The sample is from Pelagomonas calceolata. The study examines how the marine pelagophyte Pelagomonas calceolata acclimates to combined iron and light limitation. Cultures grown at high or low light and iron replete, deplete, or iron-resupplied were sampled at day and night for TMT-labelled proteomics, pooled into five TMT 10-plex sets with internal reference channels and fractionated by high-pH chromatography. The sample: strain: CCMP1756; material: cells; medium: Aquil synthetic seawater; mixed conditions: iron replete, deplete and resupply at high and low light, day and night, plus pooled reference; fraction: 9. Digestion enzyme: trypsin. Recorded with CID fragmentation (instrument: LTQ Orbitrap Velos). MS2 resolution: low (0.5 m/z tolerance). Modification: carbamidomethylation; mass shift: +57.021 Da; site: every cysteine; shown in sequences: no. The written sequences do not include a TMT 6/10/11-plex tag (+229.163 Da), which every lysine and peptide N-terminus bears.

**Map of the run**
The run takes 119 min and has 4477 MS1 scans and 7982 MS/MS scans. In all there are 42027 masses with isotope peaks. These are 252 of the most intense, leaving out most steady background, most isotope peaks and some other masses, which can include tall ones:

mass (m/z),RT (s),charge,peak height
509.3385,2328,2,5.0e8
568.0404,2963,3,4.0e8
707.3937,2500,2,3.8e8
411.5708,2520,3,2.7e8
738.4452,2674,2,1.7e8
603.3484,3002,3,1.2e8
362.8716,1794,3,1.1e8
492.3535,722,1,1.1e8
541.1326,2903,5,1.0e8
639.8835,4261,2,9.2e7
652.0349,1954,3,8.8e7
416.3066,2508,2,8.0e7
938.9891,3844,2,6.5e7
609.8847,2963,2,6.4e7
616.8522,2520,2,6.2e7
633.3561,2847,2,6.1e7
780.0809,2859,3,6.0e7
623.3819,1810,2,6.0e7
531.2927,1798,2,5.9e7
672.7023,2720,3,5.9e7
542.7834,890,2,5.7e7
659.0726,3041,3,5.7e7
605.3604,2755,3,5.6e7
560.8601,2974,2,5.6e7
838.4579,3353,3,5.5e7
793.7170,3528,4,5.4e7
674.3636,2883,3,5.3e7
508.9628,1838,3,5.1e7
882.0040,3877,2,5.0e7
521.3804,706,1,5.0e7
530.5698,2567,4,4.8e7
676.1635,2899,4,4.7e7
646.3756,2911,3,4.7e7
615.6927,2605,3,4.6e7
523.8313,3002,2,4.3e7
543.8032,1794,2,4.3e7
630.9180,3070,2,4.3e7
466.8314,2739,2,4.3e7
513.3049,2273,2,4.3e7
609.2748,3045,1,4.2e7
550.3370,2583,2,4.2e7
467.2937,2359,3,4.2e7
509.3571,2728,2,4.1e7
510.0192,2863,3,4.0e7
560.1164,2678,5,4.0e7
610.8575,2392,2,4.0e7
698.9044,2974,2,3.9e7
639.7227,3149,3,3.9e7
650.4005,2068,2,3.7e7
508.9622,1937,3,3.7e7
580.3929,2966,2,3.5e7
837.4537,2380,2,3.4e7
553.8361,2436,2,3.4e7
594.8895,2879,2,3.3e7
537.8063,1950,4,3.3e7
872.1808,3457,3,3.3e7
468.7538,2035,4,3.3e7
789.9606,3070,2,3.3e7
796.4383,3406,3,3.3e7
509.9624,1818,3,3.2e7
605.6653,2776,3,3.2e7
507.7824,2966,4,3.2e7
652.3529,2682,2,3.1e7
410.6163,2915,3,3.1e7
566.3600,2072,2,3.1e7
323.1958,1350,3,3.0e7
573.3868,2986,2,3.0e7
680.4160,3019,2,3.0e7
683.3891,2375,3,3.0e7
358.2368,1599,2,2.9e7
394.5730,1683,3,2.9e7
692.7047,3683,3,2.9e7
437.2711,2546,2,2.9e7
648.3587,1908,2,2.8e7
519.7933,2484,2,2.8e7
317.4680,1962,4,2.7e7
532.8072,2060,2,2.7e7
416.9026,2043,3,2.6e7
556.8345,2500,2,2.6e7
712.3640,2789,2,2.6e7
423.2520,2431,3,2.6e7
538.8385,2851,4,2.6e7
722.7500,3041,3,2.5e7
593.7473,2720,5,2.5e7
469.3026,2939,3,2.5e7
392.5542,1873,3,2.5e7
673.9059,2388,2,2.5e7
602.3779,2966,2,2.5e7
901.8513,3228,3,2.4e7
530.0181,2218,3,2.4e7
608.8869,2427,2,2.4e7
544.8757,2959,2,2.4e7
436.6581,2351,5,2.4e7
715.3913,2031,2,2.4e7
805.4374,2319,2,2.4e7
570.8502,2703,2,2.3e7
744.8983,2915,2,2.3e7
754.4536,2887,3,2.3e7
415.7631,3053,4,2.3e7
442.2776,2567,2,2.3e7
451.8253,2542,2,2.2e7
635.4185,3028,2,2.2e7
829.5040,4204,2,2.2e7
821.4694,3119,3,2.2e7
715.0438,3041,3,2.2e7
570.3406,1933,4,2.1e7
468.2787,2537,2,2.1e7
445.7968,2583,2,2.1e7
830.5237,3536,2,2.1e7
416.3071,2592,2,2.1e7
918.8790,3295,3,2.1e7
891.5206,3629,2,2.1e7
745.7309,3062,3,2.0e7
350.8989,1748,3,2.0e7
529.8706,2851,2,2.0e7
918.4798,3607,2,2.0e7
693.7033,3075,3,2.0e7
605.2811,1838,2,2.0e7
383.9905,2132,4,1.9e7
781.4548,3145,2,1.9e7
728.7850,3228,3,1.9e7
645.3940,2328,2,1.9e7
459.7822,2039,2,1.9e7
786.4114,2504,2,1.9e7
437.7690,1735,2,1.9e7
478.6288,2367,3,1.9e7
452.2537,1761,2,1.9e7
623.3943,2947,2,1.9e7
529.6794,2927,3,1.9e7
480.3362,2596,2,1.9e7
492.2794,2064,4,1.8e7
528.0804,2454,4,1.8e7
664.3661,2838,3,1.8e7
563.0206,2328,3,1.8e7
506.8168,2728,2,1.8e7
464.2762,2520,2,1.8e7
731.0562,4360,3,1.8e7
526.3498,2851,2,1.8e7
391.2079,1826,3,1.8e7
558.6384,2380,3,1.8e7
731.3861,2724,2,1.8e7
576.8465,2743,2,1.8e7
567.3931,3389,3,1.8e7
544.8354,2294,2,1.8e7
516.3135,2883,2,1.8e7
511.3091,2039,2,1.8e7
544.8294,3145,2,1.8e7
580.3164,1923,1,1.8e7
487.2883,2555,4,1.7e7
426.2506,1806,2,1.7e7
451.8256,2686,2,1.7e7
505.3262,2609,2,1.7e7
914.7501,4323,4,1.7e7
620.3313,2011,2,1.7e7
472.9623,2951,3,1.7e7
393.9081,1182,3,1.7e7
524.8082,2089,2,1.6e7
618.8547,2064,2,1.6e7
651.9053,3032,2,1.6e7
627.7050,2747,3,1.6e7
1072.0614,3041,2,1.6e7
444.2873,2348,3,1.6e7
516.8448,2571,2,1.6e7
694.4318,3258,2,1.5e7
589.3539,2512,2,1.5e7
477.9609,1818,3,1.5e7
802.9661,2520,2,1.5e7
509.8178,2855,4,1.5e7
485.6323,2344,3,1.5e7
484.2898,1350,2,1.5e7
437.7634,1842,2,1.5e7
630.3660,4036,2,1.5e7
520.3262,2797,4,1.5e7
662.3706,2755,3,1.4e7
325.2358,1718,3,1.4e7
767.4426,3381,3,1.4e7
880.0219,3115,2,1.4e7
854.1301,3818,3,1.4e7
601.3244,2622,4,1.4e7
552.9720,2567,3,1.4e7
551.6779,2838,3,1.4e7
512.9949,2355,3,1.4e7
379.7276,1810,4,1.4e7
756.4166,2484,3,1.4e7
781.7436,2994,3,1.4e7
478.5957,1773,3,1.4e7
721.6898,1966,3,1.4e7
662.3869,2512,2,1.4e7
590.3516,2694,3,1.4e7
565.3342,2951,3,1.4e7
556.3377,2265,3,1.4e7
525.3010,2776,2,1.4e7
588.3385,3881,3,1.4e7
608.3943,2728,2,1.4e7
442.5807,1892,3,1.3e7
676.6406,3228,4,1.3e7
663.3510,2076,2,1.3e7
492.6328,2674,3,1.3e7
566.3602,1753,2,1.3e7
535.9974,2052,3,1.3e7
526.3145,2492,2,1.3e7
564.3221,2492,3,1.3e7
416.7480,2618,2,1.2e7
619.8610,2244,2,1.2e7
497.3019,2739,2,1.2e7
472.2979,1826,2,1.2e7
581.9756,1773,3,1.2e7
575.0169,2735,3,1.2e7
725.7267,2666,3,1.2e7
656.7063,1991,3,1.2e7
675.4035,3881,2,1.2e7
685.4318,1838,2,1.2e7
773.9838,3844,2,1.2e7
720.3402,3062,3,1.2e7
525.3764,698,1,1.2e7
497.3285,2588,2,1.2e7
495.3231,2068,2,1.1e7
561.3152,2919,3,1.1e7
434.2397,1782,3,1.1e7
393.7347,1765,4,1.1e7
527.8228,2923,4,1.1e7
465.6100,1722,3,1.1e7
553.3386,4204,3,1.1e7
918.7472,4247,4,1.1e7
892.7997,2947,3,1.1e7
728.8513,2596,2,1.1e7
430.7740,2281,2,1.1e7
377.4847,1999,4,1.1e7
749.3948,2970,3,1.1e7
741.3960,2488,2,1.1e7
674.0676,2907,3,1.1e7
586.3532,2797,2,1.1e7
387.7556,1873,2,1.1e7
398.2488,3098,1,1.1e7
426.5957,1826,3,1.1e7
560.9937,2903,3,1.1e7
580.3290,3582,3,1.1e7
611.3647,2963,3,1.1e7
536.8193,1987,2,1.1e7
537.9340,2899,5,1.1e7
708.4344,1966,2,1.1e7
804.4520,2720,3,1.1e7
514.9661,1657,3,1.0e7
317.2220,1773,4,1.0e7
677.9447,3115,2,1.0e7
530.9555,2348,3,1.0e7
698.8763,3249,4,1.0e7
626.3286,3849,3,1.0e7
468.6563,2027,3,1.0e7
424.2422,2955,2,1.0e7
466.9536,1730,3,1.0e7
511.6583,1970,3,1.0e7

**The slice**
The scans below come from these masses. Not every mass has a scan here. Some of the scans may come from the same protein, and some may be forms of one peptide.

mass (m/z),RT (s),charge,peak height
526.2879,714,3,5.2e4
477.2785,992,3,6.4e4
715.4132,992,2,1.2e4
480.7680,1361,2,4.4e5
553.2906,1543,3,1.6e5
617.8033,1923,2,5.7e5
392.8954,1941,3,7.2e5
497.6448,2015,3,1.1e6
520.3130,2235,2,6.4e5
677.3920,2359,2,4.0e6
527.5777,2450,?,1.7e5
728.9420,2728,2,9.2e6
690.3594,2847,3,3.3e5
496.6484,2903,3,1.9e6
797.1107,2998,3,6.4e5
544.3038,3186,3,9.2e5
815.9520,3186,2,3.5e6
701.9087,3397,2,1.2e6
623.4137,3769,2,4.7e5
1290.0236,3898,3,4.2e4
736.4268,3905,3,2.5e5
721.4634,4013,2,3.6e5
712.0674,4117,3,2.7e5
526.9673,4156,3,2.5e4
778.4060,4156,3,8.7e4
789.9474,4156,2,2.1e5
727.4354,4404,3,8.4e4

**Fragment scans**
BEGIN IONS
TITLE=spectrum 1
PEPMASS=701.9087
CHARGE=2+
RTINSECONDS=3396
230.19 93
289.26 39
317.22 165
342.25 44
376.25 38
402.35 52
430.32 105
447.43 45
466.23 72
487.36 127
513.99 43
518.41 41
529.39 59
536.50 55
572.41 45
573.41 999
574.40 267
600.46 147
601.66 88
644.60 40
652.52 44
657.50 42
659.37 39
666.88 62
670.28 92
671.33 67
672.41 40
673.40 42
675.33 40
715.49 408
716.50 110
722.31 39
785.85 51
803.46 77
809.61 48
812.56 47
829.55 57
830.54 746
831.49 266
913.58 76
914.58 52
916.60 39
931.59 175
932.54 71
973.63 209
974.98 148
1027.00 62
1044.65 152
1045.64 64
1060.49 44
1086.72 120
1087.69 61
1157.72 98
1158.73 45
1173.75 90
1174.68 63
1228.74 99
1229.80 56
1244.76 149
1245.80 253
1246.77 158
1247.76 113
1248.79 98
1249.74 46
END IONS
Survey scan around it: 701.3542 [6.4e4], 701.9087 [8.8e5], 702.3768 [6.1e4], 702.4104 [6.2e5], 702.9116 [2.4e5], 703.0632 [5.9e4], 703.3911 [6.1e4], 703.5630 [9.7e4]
Possible identities:
- SLGLDDTILAR	very strong, 99%
Source protein: THIF-type NAD/FAD binding fold domain-containing protein (PECAL_6P14750, A0A8J2STE8)
Fragment annotation: 289.26 = a1+, 317.22 = b1+, 342.25 = y3-NH3+, 430.32 = b2+, 487.36 = b3+, 572.41 = a4+, 573.41 = y5+, 574.40 = y5+ isotope, 600.46 = b4+, 715.49 = b5+, 716.50 = b5+ isotope, 803.46 = y7+, 812.56 = b6-H2O+, 830.54 = b6+, 831.49 = b6+ isotope, 913.58 = b7-H2O+, 914.58 = b7-H2O+ isotope, 916.60 = y8+, 931.59 = b7+, 932.54 = b7+ isotope, 973.63 = y9+, 1044.65 = b8+, 1045.64 = b8+ isotope, 1086.72 = y10+, 1087.69 = y10+ isotope, 1157.72 = b9+, 1158.73 = b9+ isotope, 1228.74 = b10+, 1229.80 = b10+ isotope

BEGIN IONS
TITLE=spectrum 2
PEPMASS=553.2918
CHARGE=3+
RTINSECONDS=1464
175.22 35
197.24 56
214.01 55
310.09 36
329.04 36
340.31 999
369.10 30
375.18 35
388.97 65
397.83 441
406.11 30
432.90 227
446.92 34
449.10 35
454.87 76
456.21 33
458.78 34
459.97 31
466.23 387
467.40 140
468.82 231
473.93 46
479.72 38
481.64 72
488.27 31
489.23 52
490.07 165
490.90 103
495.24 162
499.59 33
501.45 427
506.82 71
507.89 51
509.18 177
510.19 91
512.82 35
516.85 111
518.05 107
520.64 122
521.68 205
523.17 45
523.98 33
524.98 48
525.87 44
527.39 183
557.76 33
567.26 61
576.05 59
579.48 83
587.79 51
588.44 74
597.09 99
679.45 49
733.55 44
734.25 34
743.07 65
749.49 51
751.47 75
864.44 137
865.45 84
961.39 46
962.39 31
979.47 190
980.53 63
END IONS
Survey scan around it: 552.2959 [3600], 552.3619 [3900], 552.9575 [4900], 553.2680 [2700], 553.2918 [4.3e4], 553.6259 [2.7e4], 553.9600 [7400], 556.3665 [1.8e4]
Possible identities:
- SRFEDDGRPPPR	very strong, 99%
Source protein: Eukaryotic translation initiation factor 3 subunit A (PCAL00307_LOCUS6359, A0A7S3ZQV0)
Fragment annotation: 175.22 = y1+, 340.31 = y6++, 369.10 = y3+, 397.83 = y7++, 432.90 = b5++, 466.23 = y4+, 467.40 = y4+ isotope, 490.07 = b6++, 597.09 = b8++, 679.45 = y6+, 749.49 = b4+, 864.44 = b5+, 865.45 = b5+ isotope, 979.47 = b6+, 980.53 = b6+ isotope

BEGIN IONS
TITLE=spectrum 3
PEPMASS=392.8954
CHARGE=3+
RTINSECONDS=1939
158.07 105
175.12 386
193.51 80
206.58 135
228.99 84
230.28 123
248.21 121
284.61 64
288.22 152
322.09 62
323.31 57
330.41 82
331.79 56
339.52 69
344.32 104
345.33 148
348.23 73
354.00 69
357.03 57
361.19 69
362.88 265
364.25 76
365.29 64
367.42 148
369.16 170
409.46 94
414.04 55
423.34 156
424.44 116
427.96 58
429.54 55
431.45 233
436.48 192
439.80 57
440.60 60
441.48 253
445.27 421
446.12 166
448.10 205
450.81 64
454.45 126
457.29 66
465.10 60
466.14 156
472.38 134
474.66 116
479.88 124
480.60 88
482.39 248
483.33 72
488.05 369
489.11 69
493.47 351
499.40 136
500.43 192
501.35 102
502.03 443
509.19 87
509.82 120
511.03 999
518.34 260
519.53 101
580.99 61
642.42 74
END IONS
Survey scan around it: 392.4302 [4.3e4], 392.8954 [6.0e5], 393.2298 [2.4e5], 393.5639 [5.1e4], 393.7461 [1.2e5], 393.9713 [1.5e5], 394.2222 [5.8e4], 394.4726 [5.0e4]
Possible identities:
- RLCETLR	weak, 55%
- something unlisted	weak, 45%
Source protein: Eukaryotic translation initiation factor 3 subunit A (PCAL00307_LOCUS6359, A0A7S3ZQV0), if the peptide is right
Fragment annotation: 158.07 = y1-NH3+, 175.12 = y1+, 288.22 = y2+, 330.41 = b3++, 445.27 = b5++, 482.39 = b2-NH3+, 483.33 = b2-NH3+ isotope, 499.40 = b2+, 502.03 = b6++, 518.34 = y4+, 519.53 = y4+ isotope, 642.42 = b3-NH3+

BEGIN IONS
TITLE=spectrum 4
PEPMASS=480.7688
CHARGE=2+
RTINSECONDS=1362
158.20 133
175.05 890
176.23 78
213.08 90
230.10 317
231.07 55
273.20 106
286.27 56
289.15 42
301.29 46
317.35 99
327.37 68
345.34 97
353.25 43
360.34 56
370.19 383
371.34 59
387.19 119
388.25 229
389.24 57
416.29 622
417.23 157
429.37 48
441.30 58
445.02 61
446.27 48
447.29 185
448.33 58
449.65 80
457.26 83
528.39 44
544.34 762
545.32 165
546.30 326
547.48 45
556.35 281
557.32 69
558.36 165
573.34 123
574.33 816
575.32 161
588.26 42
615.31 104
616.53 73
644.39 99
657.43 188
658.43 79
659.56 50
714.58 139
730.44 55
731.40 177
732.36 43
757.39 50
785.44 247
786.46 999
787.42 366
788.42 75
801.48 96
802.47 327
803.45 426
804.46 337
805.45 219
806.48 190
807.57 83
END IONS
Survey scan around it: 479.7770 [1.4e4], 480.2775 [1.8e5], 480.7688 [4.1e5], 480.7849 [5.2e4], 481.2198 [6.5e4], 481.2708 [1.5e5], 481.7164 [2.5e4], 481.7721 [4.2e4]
Possible identities:
- DAEGALR	very weak, 30%
- SASVPDR	very weak, 10%
- something unlisted	weak, 60%
Different peptides fit this precursor.
Fragment annotation, taking the likeliest candidate: 158.20 = y1-NH3+, 175.05 = y1+, 273.20 = y5++, 317.35 = a1+, 345.34 = b1+, 388.25 = a2+, 416.29 = y4+ or b2+, 545.32 = b3+ or y5+, 786.46 = b6+, 787.42 = b6+ isotope

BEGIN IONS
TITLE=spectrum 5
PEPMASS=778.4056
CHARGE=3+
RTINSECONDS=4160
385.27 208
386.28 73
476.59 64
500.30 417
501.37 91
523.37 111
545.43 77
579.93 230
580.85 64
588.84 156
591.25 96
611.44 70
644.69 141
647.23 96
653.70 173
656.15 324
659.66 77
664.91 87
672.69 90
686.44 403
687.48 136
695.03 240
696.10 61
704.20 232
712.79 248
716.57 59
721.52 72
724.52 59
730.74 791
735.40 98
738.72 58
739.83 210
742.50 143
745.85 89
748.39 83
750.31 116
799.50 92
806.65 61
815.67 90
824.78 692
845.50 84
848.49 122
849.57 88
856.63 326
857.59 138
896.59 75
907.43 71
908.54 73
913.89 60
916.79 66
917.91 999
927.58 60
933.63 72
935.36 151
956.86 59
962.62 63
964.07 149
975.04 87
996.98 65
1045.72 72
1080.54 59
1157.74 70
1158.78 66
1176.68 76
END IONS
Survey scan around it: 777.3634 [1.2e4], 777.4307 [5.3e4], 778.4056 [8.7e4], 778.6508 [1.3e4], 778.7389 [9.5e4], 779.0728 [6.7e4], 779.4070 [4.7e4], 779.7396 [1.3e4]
Possible identities:
- GVSDM(ox)IGGTIETAGLWDPLR	very strong, 99%
Source protein: Plastid light harvesting protein (PCAL00307_LOCUS15333, A0A6S8W9B6)
Fragment annotation: 385.27 = y3+, 500.30 = y4+, 501.37 = y4+ isotope, 588.84 = b10++, 653.70 = b11++, 686.44 = y5+, 687.48 = y5+ isotope, 695.03 = b12-H2O++, 704.20 = b12++, 730.74 = b13-H2O++, 735.40 = b5+, 799.50 = y6+, 815.67 = b15-H2O++, 824.78 = b15++, 848.49 = b6+, 856.63 = y7+, 857.59 = y7+ isotope, 908.54 = b16-H2O++, 917.91 = b16++, 927.58 = y8+, 962.62 = b8+, 1157.74 = y10+, 1176.68 = b10+

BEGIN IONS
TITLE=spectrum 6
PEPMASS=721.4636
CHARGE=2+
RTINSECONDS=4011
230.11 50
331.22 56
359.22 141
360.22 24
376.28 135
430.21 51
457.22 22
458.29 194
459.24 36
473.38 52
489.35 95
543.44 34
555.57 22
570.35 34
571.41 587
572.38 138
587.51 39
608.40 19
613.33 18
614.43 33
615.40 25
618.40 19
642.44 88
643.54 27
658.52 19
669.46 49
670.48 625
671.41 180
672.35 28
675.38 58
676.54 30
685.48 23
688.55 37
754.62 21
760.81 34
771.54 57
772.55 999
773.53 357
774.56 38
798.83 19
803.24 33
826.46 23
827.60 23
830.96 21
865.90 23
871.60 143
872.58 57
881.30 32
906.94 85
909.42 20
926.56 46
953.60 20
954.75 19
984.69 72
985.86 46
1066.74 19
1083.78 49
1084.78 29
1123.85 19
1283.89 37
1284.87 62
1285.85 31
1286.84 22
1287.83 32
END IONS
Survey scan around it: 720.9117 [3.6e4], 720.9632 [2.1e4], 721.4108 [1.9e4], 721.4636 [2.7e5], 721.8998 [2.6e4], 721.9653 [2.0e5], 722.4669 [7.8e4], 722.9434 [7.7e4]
Possible identities:
- EVLVPWLK	very strong, 99%
Source protein: Eukaryotic translation initiation factor 3 subunit A (PCAL00307_LOCUS6359, A0A7S3ZQV0)
Fragment annotation: 331.22 = a1+, 359.22 = b1+, 360.22 = b1+ isotope, 376.28 = y1+, 458.29 = b2+, 459.24 = b2+ isotope, 489.35 = y2+, 543.44 = a3+, 571.41 = b3+, 572.38 = b3+ isotope, 642.44 = a4+, 670.48 = b4+, 671.41 = b4+ isotope, 675.38 = y3+, 676.54 = y3+ isotope, 772.55 = y4+, 773.53 = y4+ isotope, 871.60 = y5+, 872.58 = y5+ isotope, 953.60 = b6+, 984.69 = y6+, 985.86 = y6+ isotope, 1083.78 = y7+, 1084.78 = y7+ isotope

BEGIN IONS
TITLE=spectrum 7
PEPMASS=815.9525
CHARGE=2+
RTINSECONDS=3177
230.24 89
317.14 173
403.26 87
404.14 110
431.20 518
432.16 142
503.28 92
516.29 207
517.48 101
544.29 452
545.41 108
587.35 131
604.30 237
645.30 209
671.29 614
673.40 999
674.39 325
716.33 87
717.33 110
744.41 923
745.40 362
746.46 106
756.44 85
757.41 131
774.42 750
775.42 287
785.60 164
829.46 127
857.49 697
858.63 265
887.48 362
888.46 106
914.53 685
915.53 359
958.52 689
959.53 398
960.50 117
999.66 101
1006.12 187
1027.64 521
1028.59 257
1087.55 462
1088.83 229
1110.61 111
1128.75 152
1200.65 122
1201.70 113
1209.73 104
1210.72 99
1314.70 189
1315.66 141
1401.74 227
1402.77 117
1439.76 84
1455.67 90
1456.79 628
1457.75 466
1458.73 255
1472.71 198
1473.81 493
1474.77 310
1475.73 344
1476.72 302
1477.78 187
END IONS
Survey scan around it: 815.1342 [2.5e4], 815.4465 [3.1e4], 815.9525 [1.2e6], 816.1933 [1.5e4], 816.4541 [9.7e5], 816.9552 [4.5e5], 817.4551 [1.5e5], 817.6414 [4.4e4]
Possible identities:
- SNLEALGITVNDR	very strong, 99%
Source protein: Solute-binding protein family 5 domain-containing protein (PCAL00307_LOCUS10390, A0A7S3ZVE3)
Fragment annotation: 317.14 = b1+, 403.26 = a2+, 404.14 = y3+, 431.20 = b2+, 432.16 = b2+ isotope, 503.28 = y4+, 516.29 = a3+, 544.29 = b3+, 545.41 = b3+ isotope, 587.35 = y5-NH3+, 604.30 = y5+, 645.30 = a4+, 673.40 = b4+, 674.39 = b4+ isotope, 716.33 = a5+, 717.33 = y6+, 744.41 = b5+, 745.40 = b5+ isotope, 756.44 = y7-H2O+, 757.41 = y7-NH3+, 774.42 = y7+, 775.42 = y7+ isotope, 829.46 = a6+, 857.49 = b6+, 858.63 = b6+ isotope, 887.48 = y8+, 888.46 = y8+ isotope, 914.53 = b7+, 915.53 = b7+ isotope, 958.52 = y9+, 959.53 = y9+ isotope, 1027.64 = b8+, 1028.59 = b8+ isotope, 1087.55 = y10+, 1110.61 = b9-H2O+, 1128.75 = b9+, 1200.65 = y11+, 1201.70 = y11+ isotope, 1209.73 = b10-H2O+, 1314.70 = y12+, 1315.66 = y12+ isotope, 1439.76 = b12-NH3+, 1456.79 = b12+, 1457.75 = b12+ isotope

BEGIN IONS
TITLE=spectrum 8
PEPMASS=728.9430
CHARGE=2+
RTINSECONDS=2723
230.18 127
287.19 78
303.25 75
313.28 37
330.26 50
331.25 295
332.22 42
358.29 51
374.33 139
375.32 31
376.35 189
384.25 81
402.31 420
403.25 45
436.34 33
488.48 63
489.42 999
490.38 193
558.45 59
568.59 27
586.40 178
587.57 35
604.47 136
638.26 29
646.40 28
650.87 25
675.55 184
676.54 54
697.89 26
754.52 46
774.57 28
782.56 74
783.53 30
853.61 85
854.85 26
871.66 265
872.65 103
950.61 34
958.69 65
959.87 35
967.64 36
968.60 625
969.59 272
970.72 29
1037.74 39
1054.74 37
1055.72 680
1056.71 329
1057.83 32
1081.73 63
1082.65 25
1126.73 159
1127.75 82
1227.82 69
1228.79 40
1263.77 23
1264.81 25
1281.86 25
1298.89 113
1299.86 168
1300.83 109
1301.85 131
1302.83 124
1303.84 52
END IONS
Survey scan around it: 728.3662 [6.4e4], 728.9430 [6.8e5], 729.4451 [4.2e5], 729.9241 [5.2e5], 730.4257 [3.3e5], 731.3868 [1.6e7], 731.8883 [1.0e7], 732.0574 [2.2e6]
Possible identities:
- TAPSPVADLK	very strong, 99%
Source protein: Solute-binding protein family 5 domain-containing protein (PCAL00307_LOCUS10390, A0A7S3ZVE3)
Fragment annotation: 303.25 = a1+, 331.25 = b1+, 358.29 = y1-H2O+, 374.33 = a2+, 376.35 = y1+, 384.25 = b2-H2O+, 402.31 = b2+, 403.25 = b2+ isotope, 436.34 = y6++, 489.42 = y2+, 490.38 = y2+ isotope, 558.45 = a4+, 586.40 = b4+, 587.57 = b4+ isotope, 604.47 = y3+, 675.55 = y4+, 676.54 = y4+ isotope, 754.52 = a6+, 774.57 = y5+, 782.56 = b6+, 783.53 = b6+ isotope, 853.61 = b7+, 871.66 = y6+, 872.65 = y6+ isotope, 950.61 = b8-H2O+, 958.69 = y7+, 959.87 = y7+ isotope, 968.60 = b8+, 969.59 = b8+ isotope, 1037.74 = y8-H2O+, 1055.72 = y8+, 1056.71 = y8+ isotope, 1081.73 = b9+, 1082.65 = b9+ isotope, 1126.73 = y9+, 1127.75 = y9+ isotope

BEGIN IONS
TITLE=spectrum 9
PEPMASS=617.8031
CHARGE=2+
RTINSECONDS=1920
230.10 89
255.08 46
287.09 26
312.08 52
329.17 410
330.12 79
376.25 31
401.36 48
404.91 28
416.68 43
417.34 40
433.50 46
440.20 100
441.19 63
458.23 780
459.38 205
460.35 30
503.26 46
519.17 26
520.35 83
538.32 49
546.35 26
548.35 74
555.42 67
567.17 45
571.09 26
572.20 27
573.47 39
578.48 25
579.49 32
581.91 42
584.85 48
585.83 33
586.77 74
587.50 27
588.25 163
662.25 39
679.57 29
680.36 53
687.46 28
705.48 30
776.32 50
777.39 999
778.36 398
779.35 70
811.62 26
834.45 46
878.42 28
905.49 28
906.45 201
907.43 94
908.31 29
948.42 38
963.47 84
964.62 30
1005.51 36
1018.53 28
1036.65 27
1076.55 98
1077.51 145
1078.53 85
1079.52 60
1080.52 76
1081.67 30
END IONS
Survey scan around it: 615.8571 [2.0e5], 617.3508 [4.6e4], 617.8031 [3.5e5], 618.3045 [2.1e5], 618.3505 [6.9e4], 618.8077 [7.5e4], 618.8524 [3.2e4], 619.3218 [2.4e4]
Possible identities:
- GGGFGGDEGPR	very strong, 99%
Source protein: Eukaryotic translation initiation factor 3 subunit A (PCAL00307_LOCUS6359, A0A7S3ZQV0)
Fragment annotation: 329.17 = y3+, 401.36 = b3+, 440.20 = y4-H2O+, 458.23 = y4+, 459.38 = y4+ isotope, 520.35 = a4+, 548.35 = b4+, 777.39 = b7+, 778.36 = b7+ isotope, 834.45 = y8+, 878.42 = a8+, 906.45 = b8+, 907.43 = b8+ isotope, 948.42 = y10+, 963.47 = b9+, 964.62 = b9+ isotope

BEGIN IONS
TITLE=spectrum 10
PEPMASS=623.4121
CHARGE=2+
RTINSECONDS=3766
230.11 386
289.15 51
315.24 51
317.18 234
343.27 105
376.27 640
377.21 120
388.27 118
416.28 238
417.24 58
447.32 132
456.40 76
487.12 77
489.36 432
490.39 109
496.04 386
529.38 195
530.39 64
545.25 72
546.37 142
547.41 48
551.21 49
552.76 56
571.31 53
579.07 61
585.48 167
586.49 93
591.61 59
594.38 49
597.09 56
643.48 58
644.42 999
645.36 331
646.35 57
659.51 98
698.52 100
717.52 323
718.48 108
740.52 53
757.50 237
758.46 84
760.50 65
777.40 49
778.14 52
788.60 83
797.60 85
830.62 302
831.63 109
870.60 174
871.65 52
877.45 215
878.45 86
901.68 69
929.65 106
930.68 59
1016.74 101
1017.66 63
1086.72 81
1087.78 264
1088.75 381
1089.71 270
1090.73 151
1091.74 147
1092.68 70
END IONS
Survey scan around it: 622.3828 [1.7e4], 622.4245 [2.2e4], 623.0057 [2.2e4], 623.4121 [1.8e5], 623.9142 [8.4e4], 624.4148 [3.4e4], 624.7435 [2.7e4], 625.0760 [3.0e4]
Possible identities:
- SVLDILK	very strong, 99%
Source protein: Eukaryotic translation initiation factor 3 subunit A (PCAL00307_LOCUS6359, A0A7S3ZQV0)
Fragment annotation: 289.15 = a1+, 317.18 = b1+, 376.27 = y1+, 377.21 = y1+ isotope, 388.27 = a2+, 416.28 = b2+, 417.24 = b2+ isotope, 489.36 = y2+, 490.39 = y2+ isotope, 529.38 = b3+, 530.39 = b3+ isotope, 585.48 = y3-NH3+, 644.42 = b4+, 645.36 = b4+ isotope, 717.52 = y4+, 718.48 = y4+ isotope, 757.50 = b5+, 758.46 = b5+ isotope, 830.62 = y5+, 831.63 = y5+ isotope, 870.60 = b6+, 871.65 = b6+ isotope, 929.65 = y6+, 930.68 = y6+ isotope

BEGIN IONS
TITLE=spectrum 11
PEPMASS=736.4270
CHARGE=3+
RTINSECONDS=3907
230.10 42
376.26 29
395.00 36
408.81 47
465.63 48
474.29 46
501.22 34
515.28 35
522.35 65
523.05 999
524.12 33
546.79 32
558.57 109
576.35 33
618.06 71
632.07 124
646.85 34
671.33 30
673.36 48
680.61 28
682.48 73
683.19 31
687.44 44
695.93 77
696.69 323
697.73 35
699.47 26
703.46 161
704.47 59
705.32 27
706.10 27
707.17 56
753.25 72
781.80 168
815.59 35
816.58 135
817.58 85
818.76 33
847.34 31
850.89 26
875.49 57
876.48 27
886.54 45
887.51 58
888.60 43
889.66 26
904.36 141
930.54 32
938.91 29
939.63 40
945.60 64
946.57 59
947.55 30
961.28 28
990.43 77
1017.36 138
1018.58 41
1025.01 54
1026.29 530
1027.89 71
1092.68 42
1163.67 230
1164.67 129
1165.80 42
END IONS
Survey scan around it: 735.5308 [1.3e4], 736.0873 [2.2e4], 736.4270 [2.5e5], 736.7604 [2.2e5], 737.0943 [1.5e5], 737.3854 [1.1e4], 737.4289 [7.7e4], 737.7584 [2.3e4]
Possible identities:
- TQKLDAFEIGMGGLLR	very strong, 99%
Source protein: Uncharacterized protein (PECAL_2P27430, A0A8J2SKY4)
Fragment annotation: 523.05 = b5++, 558.57 = b6++, 632.07 = b7++, 696.69 = b8++ or y13++, 703.46 = y7+, 704.47 = y7+ isotope, 781.80 = b10++, 816.58 = y8+ or b3+, 904.36 = b13++, 945.60 = y9+, 1017.36 = b15++, 1092.68 = y10+, 1163.67 = y11+, 1164.67 = y11+ isotope

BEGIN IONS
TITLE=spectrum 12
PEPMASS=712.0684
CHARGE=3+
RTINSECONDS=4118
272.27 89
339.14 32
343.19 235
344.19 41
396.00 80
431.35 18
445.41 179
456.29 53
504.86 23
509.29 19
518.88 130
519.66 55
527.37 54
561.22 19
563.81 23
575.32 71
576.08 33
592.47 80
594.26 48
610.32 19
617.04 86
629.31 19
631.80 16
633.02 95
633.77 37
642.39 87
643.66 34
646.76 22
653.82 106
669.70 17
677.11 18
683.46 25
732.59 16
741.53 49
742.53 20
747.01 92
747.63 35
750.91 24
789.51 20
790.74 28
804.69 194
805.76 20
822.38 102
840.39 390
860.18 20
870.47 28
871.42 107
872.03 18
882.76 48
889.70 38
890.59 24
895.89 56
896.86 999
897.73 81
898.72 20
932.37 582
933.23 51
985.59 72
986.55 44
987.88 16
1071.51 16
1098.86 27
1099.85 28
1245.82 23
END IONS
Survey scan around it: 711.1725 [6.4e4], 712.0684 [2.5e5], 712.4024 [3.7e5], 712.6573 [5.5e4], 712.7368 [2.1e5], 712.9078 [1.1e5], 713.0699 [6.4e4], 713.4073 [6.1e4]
Possible identities:
- AHAPAIVFLDEVDAIAPR	very strong, 99%
Source protein: Vesicle-fusing ATPase (PECAL_6P10320, A0A8J2X3U0)
Fragment annotation: 272.27 = y2+, 343.19 = y3+, 445.41 = b7++, 456.29 = y4+, 518.88 = b8++, 527.37 = y5+, 575.32 = b9++, 633.02 = b10++, 642.39 = y6+, 741.53 = y7+, 742.53 = y7+ isotope, 747.01 = b12++, 804.69 = b13++ or y15-H2O++, 840.39 = b14++, 870.47 = y8+, 889.70 = b7+, 890.59 = b7+ isotope, 896.86 = b15++, 932.37 = b16++, 985.59 = y9+, 986.55 = y9+ isotope, 1245.82 = y11+

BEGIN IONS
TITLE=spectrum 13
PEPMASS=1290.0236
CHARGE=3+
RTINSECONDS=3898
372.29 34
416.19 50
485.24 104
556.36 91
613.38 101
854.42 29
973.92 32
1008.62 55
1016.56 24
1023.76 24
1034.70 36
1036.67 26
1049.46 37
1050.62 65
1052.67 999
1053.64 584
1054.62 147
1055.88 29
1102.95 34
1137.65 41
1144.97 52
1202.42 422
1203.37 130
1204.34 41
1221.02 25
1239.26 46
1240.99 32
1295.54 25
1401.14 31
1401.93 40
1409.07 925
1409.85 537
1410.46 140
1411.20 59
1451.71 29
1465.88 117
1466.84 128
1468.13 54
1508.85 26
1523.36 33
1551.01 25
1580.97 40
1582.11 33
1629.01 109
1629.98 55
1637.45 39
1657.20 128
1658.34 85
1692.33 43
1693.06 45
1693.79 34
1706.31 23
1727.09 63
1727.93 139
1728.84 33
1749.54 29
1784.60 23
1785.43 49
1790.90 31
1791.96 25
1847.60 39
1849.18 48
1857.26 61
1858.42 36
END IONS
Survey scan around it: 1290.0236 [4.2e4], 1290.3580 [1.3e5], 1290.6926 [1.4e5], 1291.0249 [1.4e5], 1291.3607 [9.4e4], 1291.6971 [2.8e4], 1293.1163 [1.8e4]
Possible identities:
- AALAGPPQAMETGPRPAVTIEDAGGIDPTPLIDQLR	strong, 90%
Source protein: GUN4-like domain-containing protein (PECAL_2P19340, A0A8J2WUJ4)
Fragment annotation: 372.29 = b2+, 416.19 = y3+, 485.24 = b3+, 556.36 = b4+, 613.38 = b5+, 854.42 = y7+, 1023.76 = b19++, 1034.70 = y9-H2O+, 1052.67 = y9+, 1053.64 = y9+ isotope, 1137.65 = b10+, 1202.42 = b22++, 1409.07 = b27++, 1465.88 = y14+, 1580.97 = y15+, 1582.11 = y15+ isotope, 1657.20 = y32++, 1692.33 = y33++, 1727.09 = b33++, 1784.60 = y35++, 1790.90 = b34++, 1847.60 = b35++

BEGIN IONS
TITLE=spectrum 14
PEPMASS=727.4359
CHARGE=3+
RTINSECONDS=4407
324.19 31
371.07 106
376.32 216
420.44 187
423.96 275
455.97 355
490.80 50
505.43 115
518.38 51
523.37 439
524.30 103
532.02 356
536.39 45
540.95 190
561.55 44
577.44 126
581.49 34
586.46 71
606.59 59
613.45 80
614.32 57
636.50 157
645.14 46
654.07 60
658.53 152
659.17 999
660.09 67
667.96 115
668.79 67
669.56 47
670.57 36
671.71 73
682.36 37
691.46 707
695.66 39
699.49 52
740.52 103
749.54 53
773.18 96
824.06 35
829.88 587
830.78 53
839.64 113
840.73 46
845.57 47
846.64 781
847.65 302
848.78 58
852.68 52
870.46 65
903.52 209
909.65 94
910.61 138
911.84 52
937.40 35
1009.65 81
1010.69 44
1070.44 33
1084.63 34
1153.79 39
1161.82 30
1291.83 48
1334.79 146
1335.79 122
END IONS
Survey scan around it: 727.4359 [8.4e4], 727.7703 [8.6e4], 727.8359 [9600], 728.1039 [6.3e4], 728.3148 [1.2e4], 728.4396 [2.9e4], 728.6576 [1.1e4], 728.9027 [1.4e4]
Possible identities:
- ALVGVAVACTYPLLFK	very strong, 99%
Source protein: Amino acid transporter transmembrane domain-containing protein (PECAL_1P02930, A0A8J2S8E8)
Fragment annotation: 376.32 = y1+, 420.44 = b7++, 423.96 = y5++, 455.97 = b8++, 505.43 = y6++ or y2-H2O+, 523.37 = y2+, 524.30 = y2+ isotope, 577.44 = b10-H2O++, 586.46 = b10++, 636.50 = y3+, 659.17 = b11-H2O++, 667.96 = b11++, 740.52 = b6+, 749.54 = y4+, 773.18 = b13++, 829.88 = b14++, 839.64 = b7+, 840.73 = b7+ isotope, 846.64 = y5+, 847.65 = y5+ isotope, 910.61 = b8+, 1009.65 = y6+, 1010.69 = y6+ isotope, 1153.79 = b10-H2O+, 1334.79 = b11+, 1335.79 = b11+ isotope

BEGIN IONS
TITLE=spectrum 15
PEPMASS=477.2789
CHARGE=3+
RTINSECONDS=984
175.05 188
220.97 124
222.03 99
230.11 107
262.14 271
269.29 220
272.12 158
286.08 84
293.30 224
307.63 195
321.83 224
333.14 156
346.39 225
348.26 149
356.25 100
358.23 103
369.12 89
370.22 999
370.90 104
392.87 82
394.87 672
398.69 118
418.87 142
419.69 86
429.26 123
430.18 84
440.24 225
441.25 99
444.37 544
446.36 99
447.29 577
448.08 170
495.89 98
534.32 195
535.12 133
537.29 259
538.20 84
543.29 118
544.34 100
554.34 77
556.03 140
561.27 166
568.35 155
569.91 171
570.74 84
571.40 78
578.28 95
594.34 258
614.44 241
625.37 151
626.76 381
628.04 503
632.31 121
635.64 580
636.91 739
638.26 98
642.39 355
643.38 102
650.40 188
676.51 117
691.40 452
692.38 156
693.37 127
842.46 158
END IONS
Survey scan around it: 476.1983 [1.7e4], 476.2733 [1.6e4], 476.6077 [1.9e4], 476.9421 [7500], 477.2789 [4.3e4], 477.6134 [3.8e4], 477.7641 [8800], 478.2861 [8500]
Possible identities:
- RGGAAPPGPPPAR	very strong, 99%
Source protein: Eukaryotic translation initiation factor 3 subunit A (PCAL00307_LOCUS6359, A0A7S3ZQV0)
Fragment annotation: 175.05 = y1+, 269.29 = y5++, 321.83 = b5++, 346.39 = y7++, 358.23 = a1+, 370.22 = b6++, 394.87 = y8++, 418.87 = b7++, 440.24 = y4+, 447.29 = b8++, 495.89 = b9++, 537.29 = y5+, 538.20 = y5+ isotope, 554.34 = b4-NH3+, 571.40 = b4+, 594.34 = y6+, 614.44 = a5+, 625.37 = b5-NH3+, 642.39 = b5+, 643.38 = b5+ isotope, 691.40 = y7+, 692.38 = y7+ isotope

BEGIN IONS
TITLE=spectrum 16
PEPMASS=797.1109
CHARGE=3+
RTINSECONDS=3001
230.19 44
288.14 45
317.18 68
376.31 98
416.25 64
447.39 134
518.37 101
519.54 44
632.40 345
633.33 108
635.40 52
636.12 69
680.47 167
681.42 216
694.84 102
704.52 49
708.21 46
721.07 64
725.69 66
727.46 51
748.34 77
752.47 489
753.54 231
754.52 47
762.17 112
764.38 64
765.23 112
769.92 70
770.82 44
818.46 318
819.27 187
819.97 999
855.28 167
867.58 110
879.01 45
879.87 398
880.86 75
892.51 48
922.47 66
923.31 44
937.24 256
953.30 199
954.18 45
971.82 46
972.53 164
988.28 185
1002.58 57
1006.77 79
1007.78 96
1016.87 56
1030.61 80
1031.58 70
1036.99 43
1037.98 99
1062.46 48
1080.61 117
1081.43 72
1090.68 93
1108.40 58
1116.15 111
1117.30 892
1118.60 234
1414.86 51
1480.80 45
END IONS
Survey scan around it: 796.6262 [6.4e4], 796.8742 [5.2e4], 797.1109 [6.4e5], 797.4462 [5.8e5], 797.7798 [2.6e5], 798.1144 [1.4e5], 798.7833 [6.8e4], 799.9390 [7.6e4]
Possible identities:
- SVTDADLAKYDAYAAK	very strong, 99%
Source protein: Vesicle-fusing ATPase (PECAL_6P10320, A0A8J2X3U0)
Fragment annotation: 317.18 = b1+, 376.31 = y1+, 416.25 = b2+, 447.39 = y2+, 518.37 = y3+, 519.54 = y3+ isotope, 632.40 = b4+, 633.33 = b4+ isotope, 680.47 = b9++, 681.42 = y4+, 694.84 = y8++, 721.07 = y9-H2O++, 752.47 = y5+, 753.54 = y5+ isotope, 762.17 = b10++, 818.46 = b6+, 819.27 = b6+ isotope, 855.28 = b12++, 867.58 = y6+, 879.87 = y12++, 937.24 = y13++, 1002.58 = b8+, 1007.78 = b15++, 1030.61 = y7+, 1036.99 = y15++

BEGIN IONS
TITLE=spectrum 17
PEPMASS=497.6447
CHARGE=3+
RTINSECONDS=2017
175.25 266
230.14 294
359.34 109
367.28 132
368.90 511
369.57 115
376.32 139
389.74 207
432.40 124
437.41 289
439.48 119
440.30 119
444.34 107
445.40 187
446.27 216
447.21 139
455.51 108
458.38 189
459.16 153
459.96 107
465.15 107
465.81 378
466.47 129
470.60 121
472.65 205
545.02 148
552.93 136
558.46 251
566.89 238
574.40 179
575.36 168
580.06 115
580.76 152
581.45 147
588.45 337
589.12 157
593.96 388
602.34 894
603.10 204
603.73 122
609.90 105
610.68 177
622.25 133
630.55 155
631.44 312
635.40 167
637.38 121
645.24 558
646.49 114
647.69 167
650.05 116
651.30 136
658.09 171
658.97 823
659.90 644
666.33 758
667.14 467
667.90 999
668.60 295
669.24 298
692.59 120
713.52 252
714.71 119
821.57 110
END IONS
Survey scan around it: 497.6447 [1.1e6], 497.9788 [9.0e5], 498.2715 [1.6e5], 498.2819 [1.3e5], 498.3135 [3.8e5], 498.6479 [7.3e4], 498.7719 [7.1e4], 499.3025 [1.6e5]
Possible identities:
- TTSGKVQRR	weak, 55%
- RAPPPPAQAK	very weak, 15%
- something unlisted	very weak, 30%
Different peptides fit this precursor.
Source protein: Uncharacterized protein (PECAL_5P18740, A0A8J2SUL7), if the peptide is right
Fragment annotation, taking the likeliest candidate: 175.25 = y1+, 432.40 = b2+, 458.38 = y5++ or b5-H2O++, 558.46 = y4+, 580.76 = b7++ or y8++, 658.97 = b8++

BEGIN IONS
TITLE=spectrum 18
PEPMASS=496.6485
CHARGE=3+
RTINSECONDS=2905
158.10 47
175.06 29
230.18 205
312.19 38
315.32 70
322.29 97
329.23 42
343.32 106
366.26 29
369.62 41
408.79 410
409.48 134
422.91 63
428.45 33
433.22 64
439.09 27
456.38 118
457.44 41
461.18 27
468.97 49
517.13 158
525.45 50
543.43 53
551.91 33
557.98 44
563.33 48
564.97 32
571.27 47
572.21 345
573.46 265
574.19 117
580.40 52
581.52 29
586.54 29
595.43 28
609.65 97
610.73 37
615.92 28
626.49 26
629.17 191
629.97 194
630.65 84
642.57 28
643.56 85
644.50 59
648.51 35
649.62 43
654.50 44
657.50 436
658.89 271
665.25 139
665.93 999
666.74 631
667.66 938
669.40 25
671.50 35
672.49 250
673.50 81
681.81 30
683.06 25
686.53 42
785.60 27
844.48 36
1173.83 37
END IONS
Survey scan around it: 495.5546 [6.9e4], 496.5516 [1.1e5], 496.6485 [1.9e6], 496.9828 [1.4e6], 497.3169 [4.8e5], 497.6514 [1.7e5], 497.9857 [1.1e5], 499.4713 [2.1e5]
Possible identities:
- LISELKNGR	very strong, 99%
Source protein: Plastid light harvesting protein (PCAL00307_LOCUS15333, A0A6S8W9B6)
Fragment annotation: 158.10 = y1-NH3+, 175.06 = y1+, 315.32 = a1+, 329.23 = y3-NH3+, 343.32 = b1+, 408.79 = y5++, 428.45 = a2+, 456.38 = b2+, 457.44 = b2+ isotope, 517.13 = y7++, 525.45 = b3-H2O+, 543.43 = b3+, 572.21 = b6++, 573.46 = y8++, 629.17 = b7++, 654.50 = b4-H2O+, 657.50 = b8++, 672.49 = b4+, 673.50 = b4+ isotope, 785.60 = b5+

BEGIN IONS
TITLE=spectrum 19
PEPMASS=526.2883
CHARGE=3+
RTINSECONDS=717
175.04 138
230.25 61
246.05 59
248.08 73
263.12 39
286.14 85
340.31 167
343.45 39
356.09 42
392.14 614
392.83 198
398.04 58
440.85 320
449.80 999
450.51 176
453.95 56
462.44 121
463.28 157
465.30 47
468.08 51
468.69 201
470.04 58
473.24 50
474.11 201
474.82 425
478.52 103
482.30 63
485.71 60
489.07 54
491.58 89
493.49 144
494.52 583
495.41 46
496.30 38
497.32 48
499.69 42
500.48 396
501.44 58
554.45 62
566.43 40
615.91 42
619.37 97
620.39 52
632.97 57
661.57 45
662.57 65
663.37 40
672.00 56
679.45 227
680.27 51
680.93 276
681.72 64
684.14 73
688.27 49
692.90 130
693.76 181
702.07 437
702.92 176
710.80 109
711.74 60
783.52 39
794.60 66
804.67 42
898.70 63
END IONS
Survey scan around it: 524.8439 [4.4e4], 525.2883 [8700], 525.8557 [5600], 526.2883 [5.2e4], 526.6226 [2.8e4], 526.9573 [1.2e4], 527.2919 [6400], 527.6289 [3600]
Possible identities:
- GGARPDDGPPPRR	very strong, 98%
Source protein: Eukaryotic translation initiation factor 3 subunit A (PCAL00307_LOCUS6359, A0A7S3ZQV0)
Fragment annotation: 175.04 = y1+, 286.14 = b4++, 340.31 = y6++, 392.14 = b6++, 440.85 = b7-H2O++, 449.80 = b7++, 478.52 = b8++, 679.45 = y6+, 680.27 = y6+ isotope, 692.90 = b12-H2O++, 702.07 = b12++, 783.52 = b6+, 794.60 = y7+

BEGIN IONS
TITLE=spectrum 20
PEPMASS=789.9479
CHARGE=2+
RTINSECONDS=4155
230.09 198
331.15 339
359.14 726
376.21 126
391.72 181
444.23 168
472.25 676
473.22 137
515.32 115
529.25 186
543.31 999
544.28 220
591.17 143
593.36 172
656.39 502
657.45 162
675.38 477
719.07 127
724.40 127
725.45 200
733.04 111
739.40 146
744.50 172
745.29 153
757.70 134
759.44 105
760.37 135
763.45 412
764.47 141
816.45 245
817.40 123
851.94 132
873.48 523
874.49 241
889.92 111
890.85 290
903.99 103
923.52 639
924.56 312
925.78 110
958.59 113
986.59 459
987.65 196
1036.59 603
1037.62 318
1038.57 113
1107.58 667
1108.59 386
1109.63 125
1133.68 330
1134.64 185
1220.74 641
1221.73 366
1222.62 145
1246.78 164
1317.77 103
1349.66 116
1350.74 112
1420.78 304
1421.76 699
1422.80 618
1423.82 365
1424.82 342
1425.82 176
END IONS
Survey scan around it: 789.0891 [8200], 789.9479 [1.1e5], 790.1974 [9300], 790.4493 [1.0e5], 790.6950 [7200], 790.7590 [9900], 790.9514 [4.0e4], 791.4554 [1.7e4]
Possible identities:
- ELALCGLFLASR	very strong, 99%
Source protein: phosphoglycerate dehydrogenase (PECAL_5P06040, A0A8J2WQ86)
Fragment annotation: 331.15 = a1+, 359.14 = b1+, 444.23 = a2+, 472.25 = b2+, 473.22 = b2+ isotope, 515.32 = a3+, 543.31 = b3+, 544.28 = b3+ isotope, 593.36 = y5+, 656.39 = b4+, 657.45 = b4+ isotope, 763.45 = y7+, 764.47 = y7+ isotope, 816.45 = b5+, 817.40 = b5+ isotope, 873.48 = b6+, 874.49 = b6+ isotope, 923.52 = y8+, 924.56 = y8+ isotope, 958.59 = a7+, 986.59 = b7+, 987.65 = b7+ isotope, 1036.59 = y9+, 1037.62 = y9+ isotope, 1107.58 = y10+, 1108.59 = y10+ isotope, 1133.68 = b8+, 1134.64 = b8+ isotope, 1220.74 = y11+, 1221.73 = y11+ isotope, 1246.78 = b9+, 1317.77 = b10+

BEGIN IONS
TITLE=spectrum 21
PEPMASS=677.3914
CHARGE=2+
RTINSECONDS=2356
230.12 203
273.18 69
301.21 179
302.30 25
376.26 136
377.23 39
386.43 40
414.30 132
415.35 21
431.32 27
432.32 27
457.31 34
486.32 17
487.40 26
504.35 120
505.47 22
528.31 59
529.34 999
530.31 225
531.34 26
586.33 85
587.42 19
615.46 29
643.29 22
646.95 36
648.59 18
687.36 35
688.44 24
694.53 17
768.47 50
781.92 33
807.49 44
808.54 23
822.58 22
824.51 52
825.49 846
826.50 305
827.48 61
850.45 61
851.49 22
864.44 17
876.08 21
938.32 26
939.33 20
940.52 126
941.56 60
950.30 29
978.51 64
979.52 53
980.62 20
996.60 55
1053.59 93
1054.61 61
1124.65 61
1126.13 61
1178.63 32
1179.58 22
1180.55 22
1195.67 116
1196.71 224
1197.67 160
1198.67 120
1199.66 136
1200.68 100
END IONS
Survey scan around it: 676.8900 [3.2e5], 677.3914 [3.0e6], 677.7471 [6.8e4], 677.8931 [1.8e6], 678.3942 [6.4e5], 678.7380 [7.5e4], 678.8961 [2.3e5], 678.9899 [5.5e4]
Possible identities:
- ALDGTYQK	very strong, 99%
Source protein: Amino acid transporter transmembrane domain-containing protein (PECAL_1P02930, A0A8J2S8E8)
Fragment annotation: 273.18 = a1+, 301.21 = b1+, 376.26 = y1+, 377.23 = y1+ isotope, 386.43 = a2+, 414.30 = b2+, 415.35 = b2+ isotope, 486.32 = y2-H2O+, 487.40 = y2-NH3+, 504.35 = y2+, 505.47 = y2+ isotope, 529.34 = b3+, 530.31 = b3+ isotope, 586.33 = b4+, 587.42 = b4+ isotope, 687.36 = b5+, 768.47 = y4+, 807.49 = y5-H2O+, 825.49 = y5+, 826.50 = y5+ isotope, 850.45 = b6+, 851.49 = b6+ isotope, 940.52 = y6+, 941.56 = y6+ isotope, 978.51 = b7+, 1053.59 = y7+, 1054.61 = y7+ isotope

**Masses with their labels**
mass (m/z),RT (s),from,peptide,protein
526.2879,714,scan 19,GGARPDDGPPPRR,Eukaryotic translation initiation factor 3 subunit A (A0A7S3ZQV0)
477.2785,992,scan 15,RGGAAPPGPPPAR,Eukaryotic translation initiation factor 3 subunit A (A0A7S3ZQV0)
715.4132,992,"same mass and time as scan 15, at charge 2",RGGAAPPGPPPAR,Eukaryotic translation initiation factor 3 subunit A (A0A7S3ZQV0)
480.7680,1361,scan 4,DAEGALR (only a guess),-
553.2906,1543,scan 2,SRFEDDGRPPPR,Eukaryotic translation initiation factor 3 subunit A (A0A7S3ZQV0)
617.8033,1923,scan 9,GGGFGGDEGPR,Eukaryotic translation initiation factor 3 subunit A (A0A7S3ZQV0)
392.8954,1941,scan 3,RLCETLR (uncertain),"Eukaryotic translation initiation factor 3 subunit A (A0A7S3ZQV0), if the peptide is right"
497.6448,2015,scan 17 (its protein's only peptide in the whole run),TTSGKVQRR (uncertain),"Uncharacterized protein (A0A8J2SUL7), if the peptide is right (rests on one peptide)"
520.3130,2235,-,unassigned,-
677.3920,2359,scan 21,ALDGTYQK,Amino acid transporter transmembrane domain-containing protein (A0A8J2S8E8)
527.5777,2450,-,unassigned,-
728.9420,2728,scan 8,TAPSPVADLK,Solute-binding protein family 5 domain-containing protein (A0A7S3ZVE3)
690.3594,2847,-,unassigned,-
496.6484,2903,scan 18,LISELKNGR,Plastid light harvesting protein (A0A6S8W9B6)
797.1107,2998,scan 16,SVTDADLAKYDAYAAK,Vesicle-fusing ATPase (A0A8J2X3U0)
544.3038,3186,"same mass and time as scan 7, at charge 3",SNLEALGITVNDR,Solute-binding protein family 5 domain-containing protein (A0A7S3ZVE3)
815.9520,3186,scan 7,SNLEALGITVNDR,Solute-binding protein family 5 domain-containing protein (A0A7S3ZVE3)
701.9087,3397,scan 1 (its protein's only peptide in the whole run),SLGLDDTILAR,THIF-type NAD/FAD binding fold domain-containing protein (A0A8J2STE8) (rests on one peptide)
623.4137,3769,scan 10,SVLDILK,Eukaryotic translation initiation factor 3 subunit A (A0A7S3ZQV0)
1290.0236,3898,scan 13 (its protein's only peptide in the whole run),AALAGPPQAMETGPRPAVTIEDAGGIDPTPLIDQLR,GUN4-like domain-containing protein (A0A8J2WUJ4) (rests on one peptide)
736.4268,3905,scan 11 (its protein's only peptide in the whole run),TQKLDAFEIGMGGLLR,Uncharacterized protein (A0A8J2SKY4) (rests on one peptide)
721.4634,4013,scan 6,EVLVPWLK,Eukaryotic translation initiation factor 3 subunit A (A0A7S3ZQV0)
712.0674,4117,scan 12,AHAPAIVFLDEVDAIAPR,Vesicle-fusing ATPase (A0A8J2X3U0)
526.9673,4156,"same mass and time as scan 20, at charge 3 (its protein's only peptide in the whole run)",ELALCGLFLASR,phosphoglycerate dehydrogenase (A0A8J2WQ86) (rests on one peptide)
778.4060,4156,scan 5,GVSDM(ox)IGGTIETAGLWDPLR,Plastid light harvesting protein (A0A6S8W9B6)
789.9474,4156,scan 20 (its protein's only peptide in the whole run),ELALCGLFLASR,phosphoglycerate dehydrogenase (A0A8J2WQ86) (rests on one peptide)
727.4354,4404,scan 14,ALVGVAVACTYPLLFK,Amino acid transporter transmembrane domain-containing protein (A0A8J2S8E8)

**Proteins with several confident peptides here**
- Scans 2, 6, 9, 10, 15 and 19: 6 peptides of Eukaryotic translation initiation factor 3 subunit A (PCAL00307_LOCUS6359, A0A7S3ZQV0). These scans cover residues 149-156, 164-170, 906-918, 947-957, 1008-1019 and 1061-1073 of its 1103 residues. Scan 3 may belong here too.
- Scans 5 and 18: 2 peptides of Plastid light harvesting protein (PCAL00307_LOCUS15333, A0A6S8W9B6). These scans cover residues 32-51 and 169-177 of its 217 residues.
- Scans 7 and 8: 2 peptides of Solute-binding protein family 5 domain-containing protein (PCAL00307_LOCUS10390, A0A7S3ZVE3). These scans cover residues 277-286 and 381-393 of its 575 residues.
- Scans 12 and 16: 2 peptides of Vesicle-fusing ATPase (PECAL_6P10320, A0A8J2X3U0). These scans cover residues 321-338 and 765-780 of its 808 residues.
- Scans 14 and 21: 2 peptides of Amino acid transporter transmembrane domain-containing protein (PECAL_1P02930, A0A8J2S8E8). These scans cover residues 212-219 and 328-343 of its 454 residues.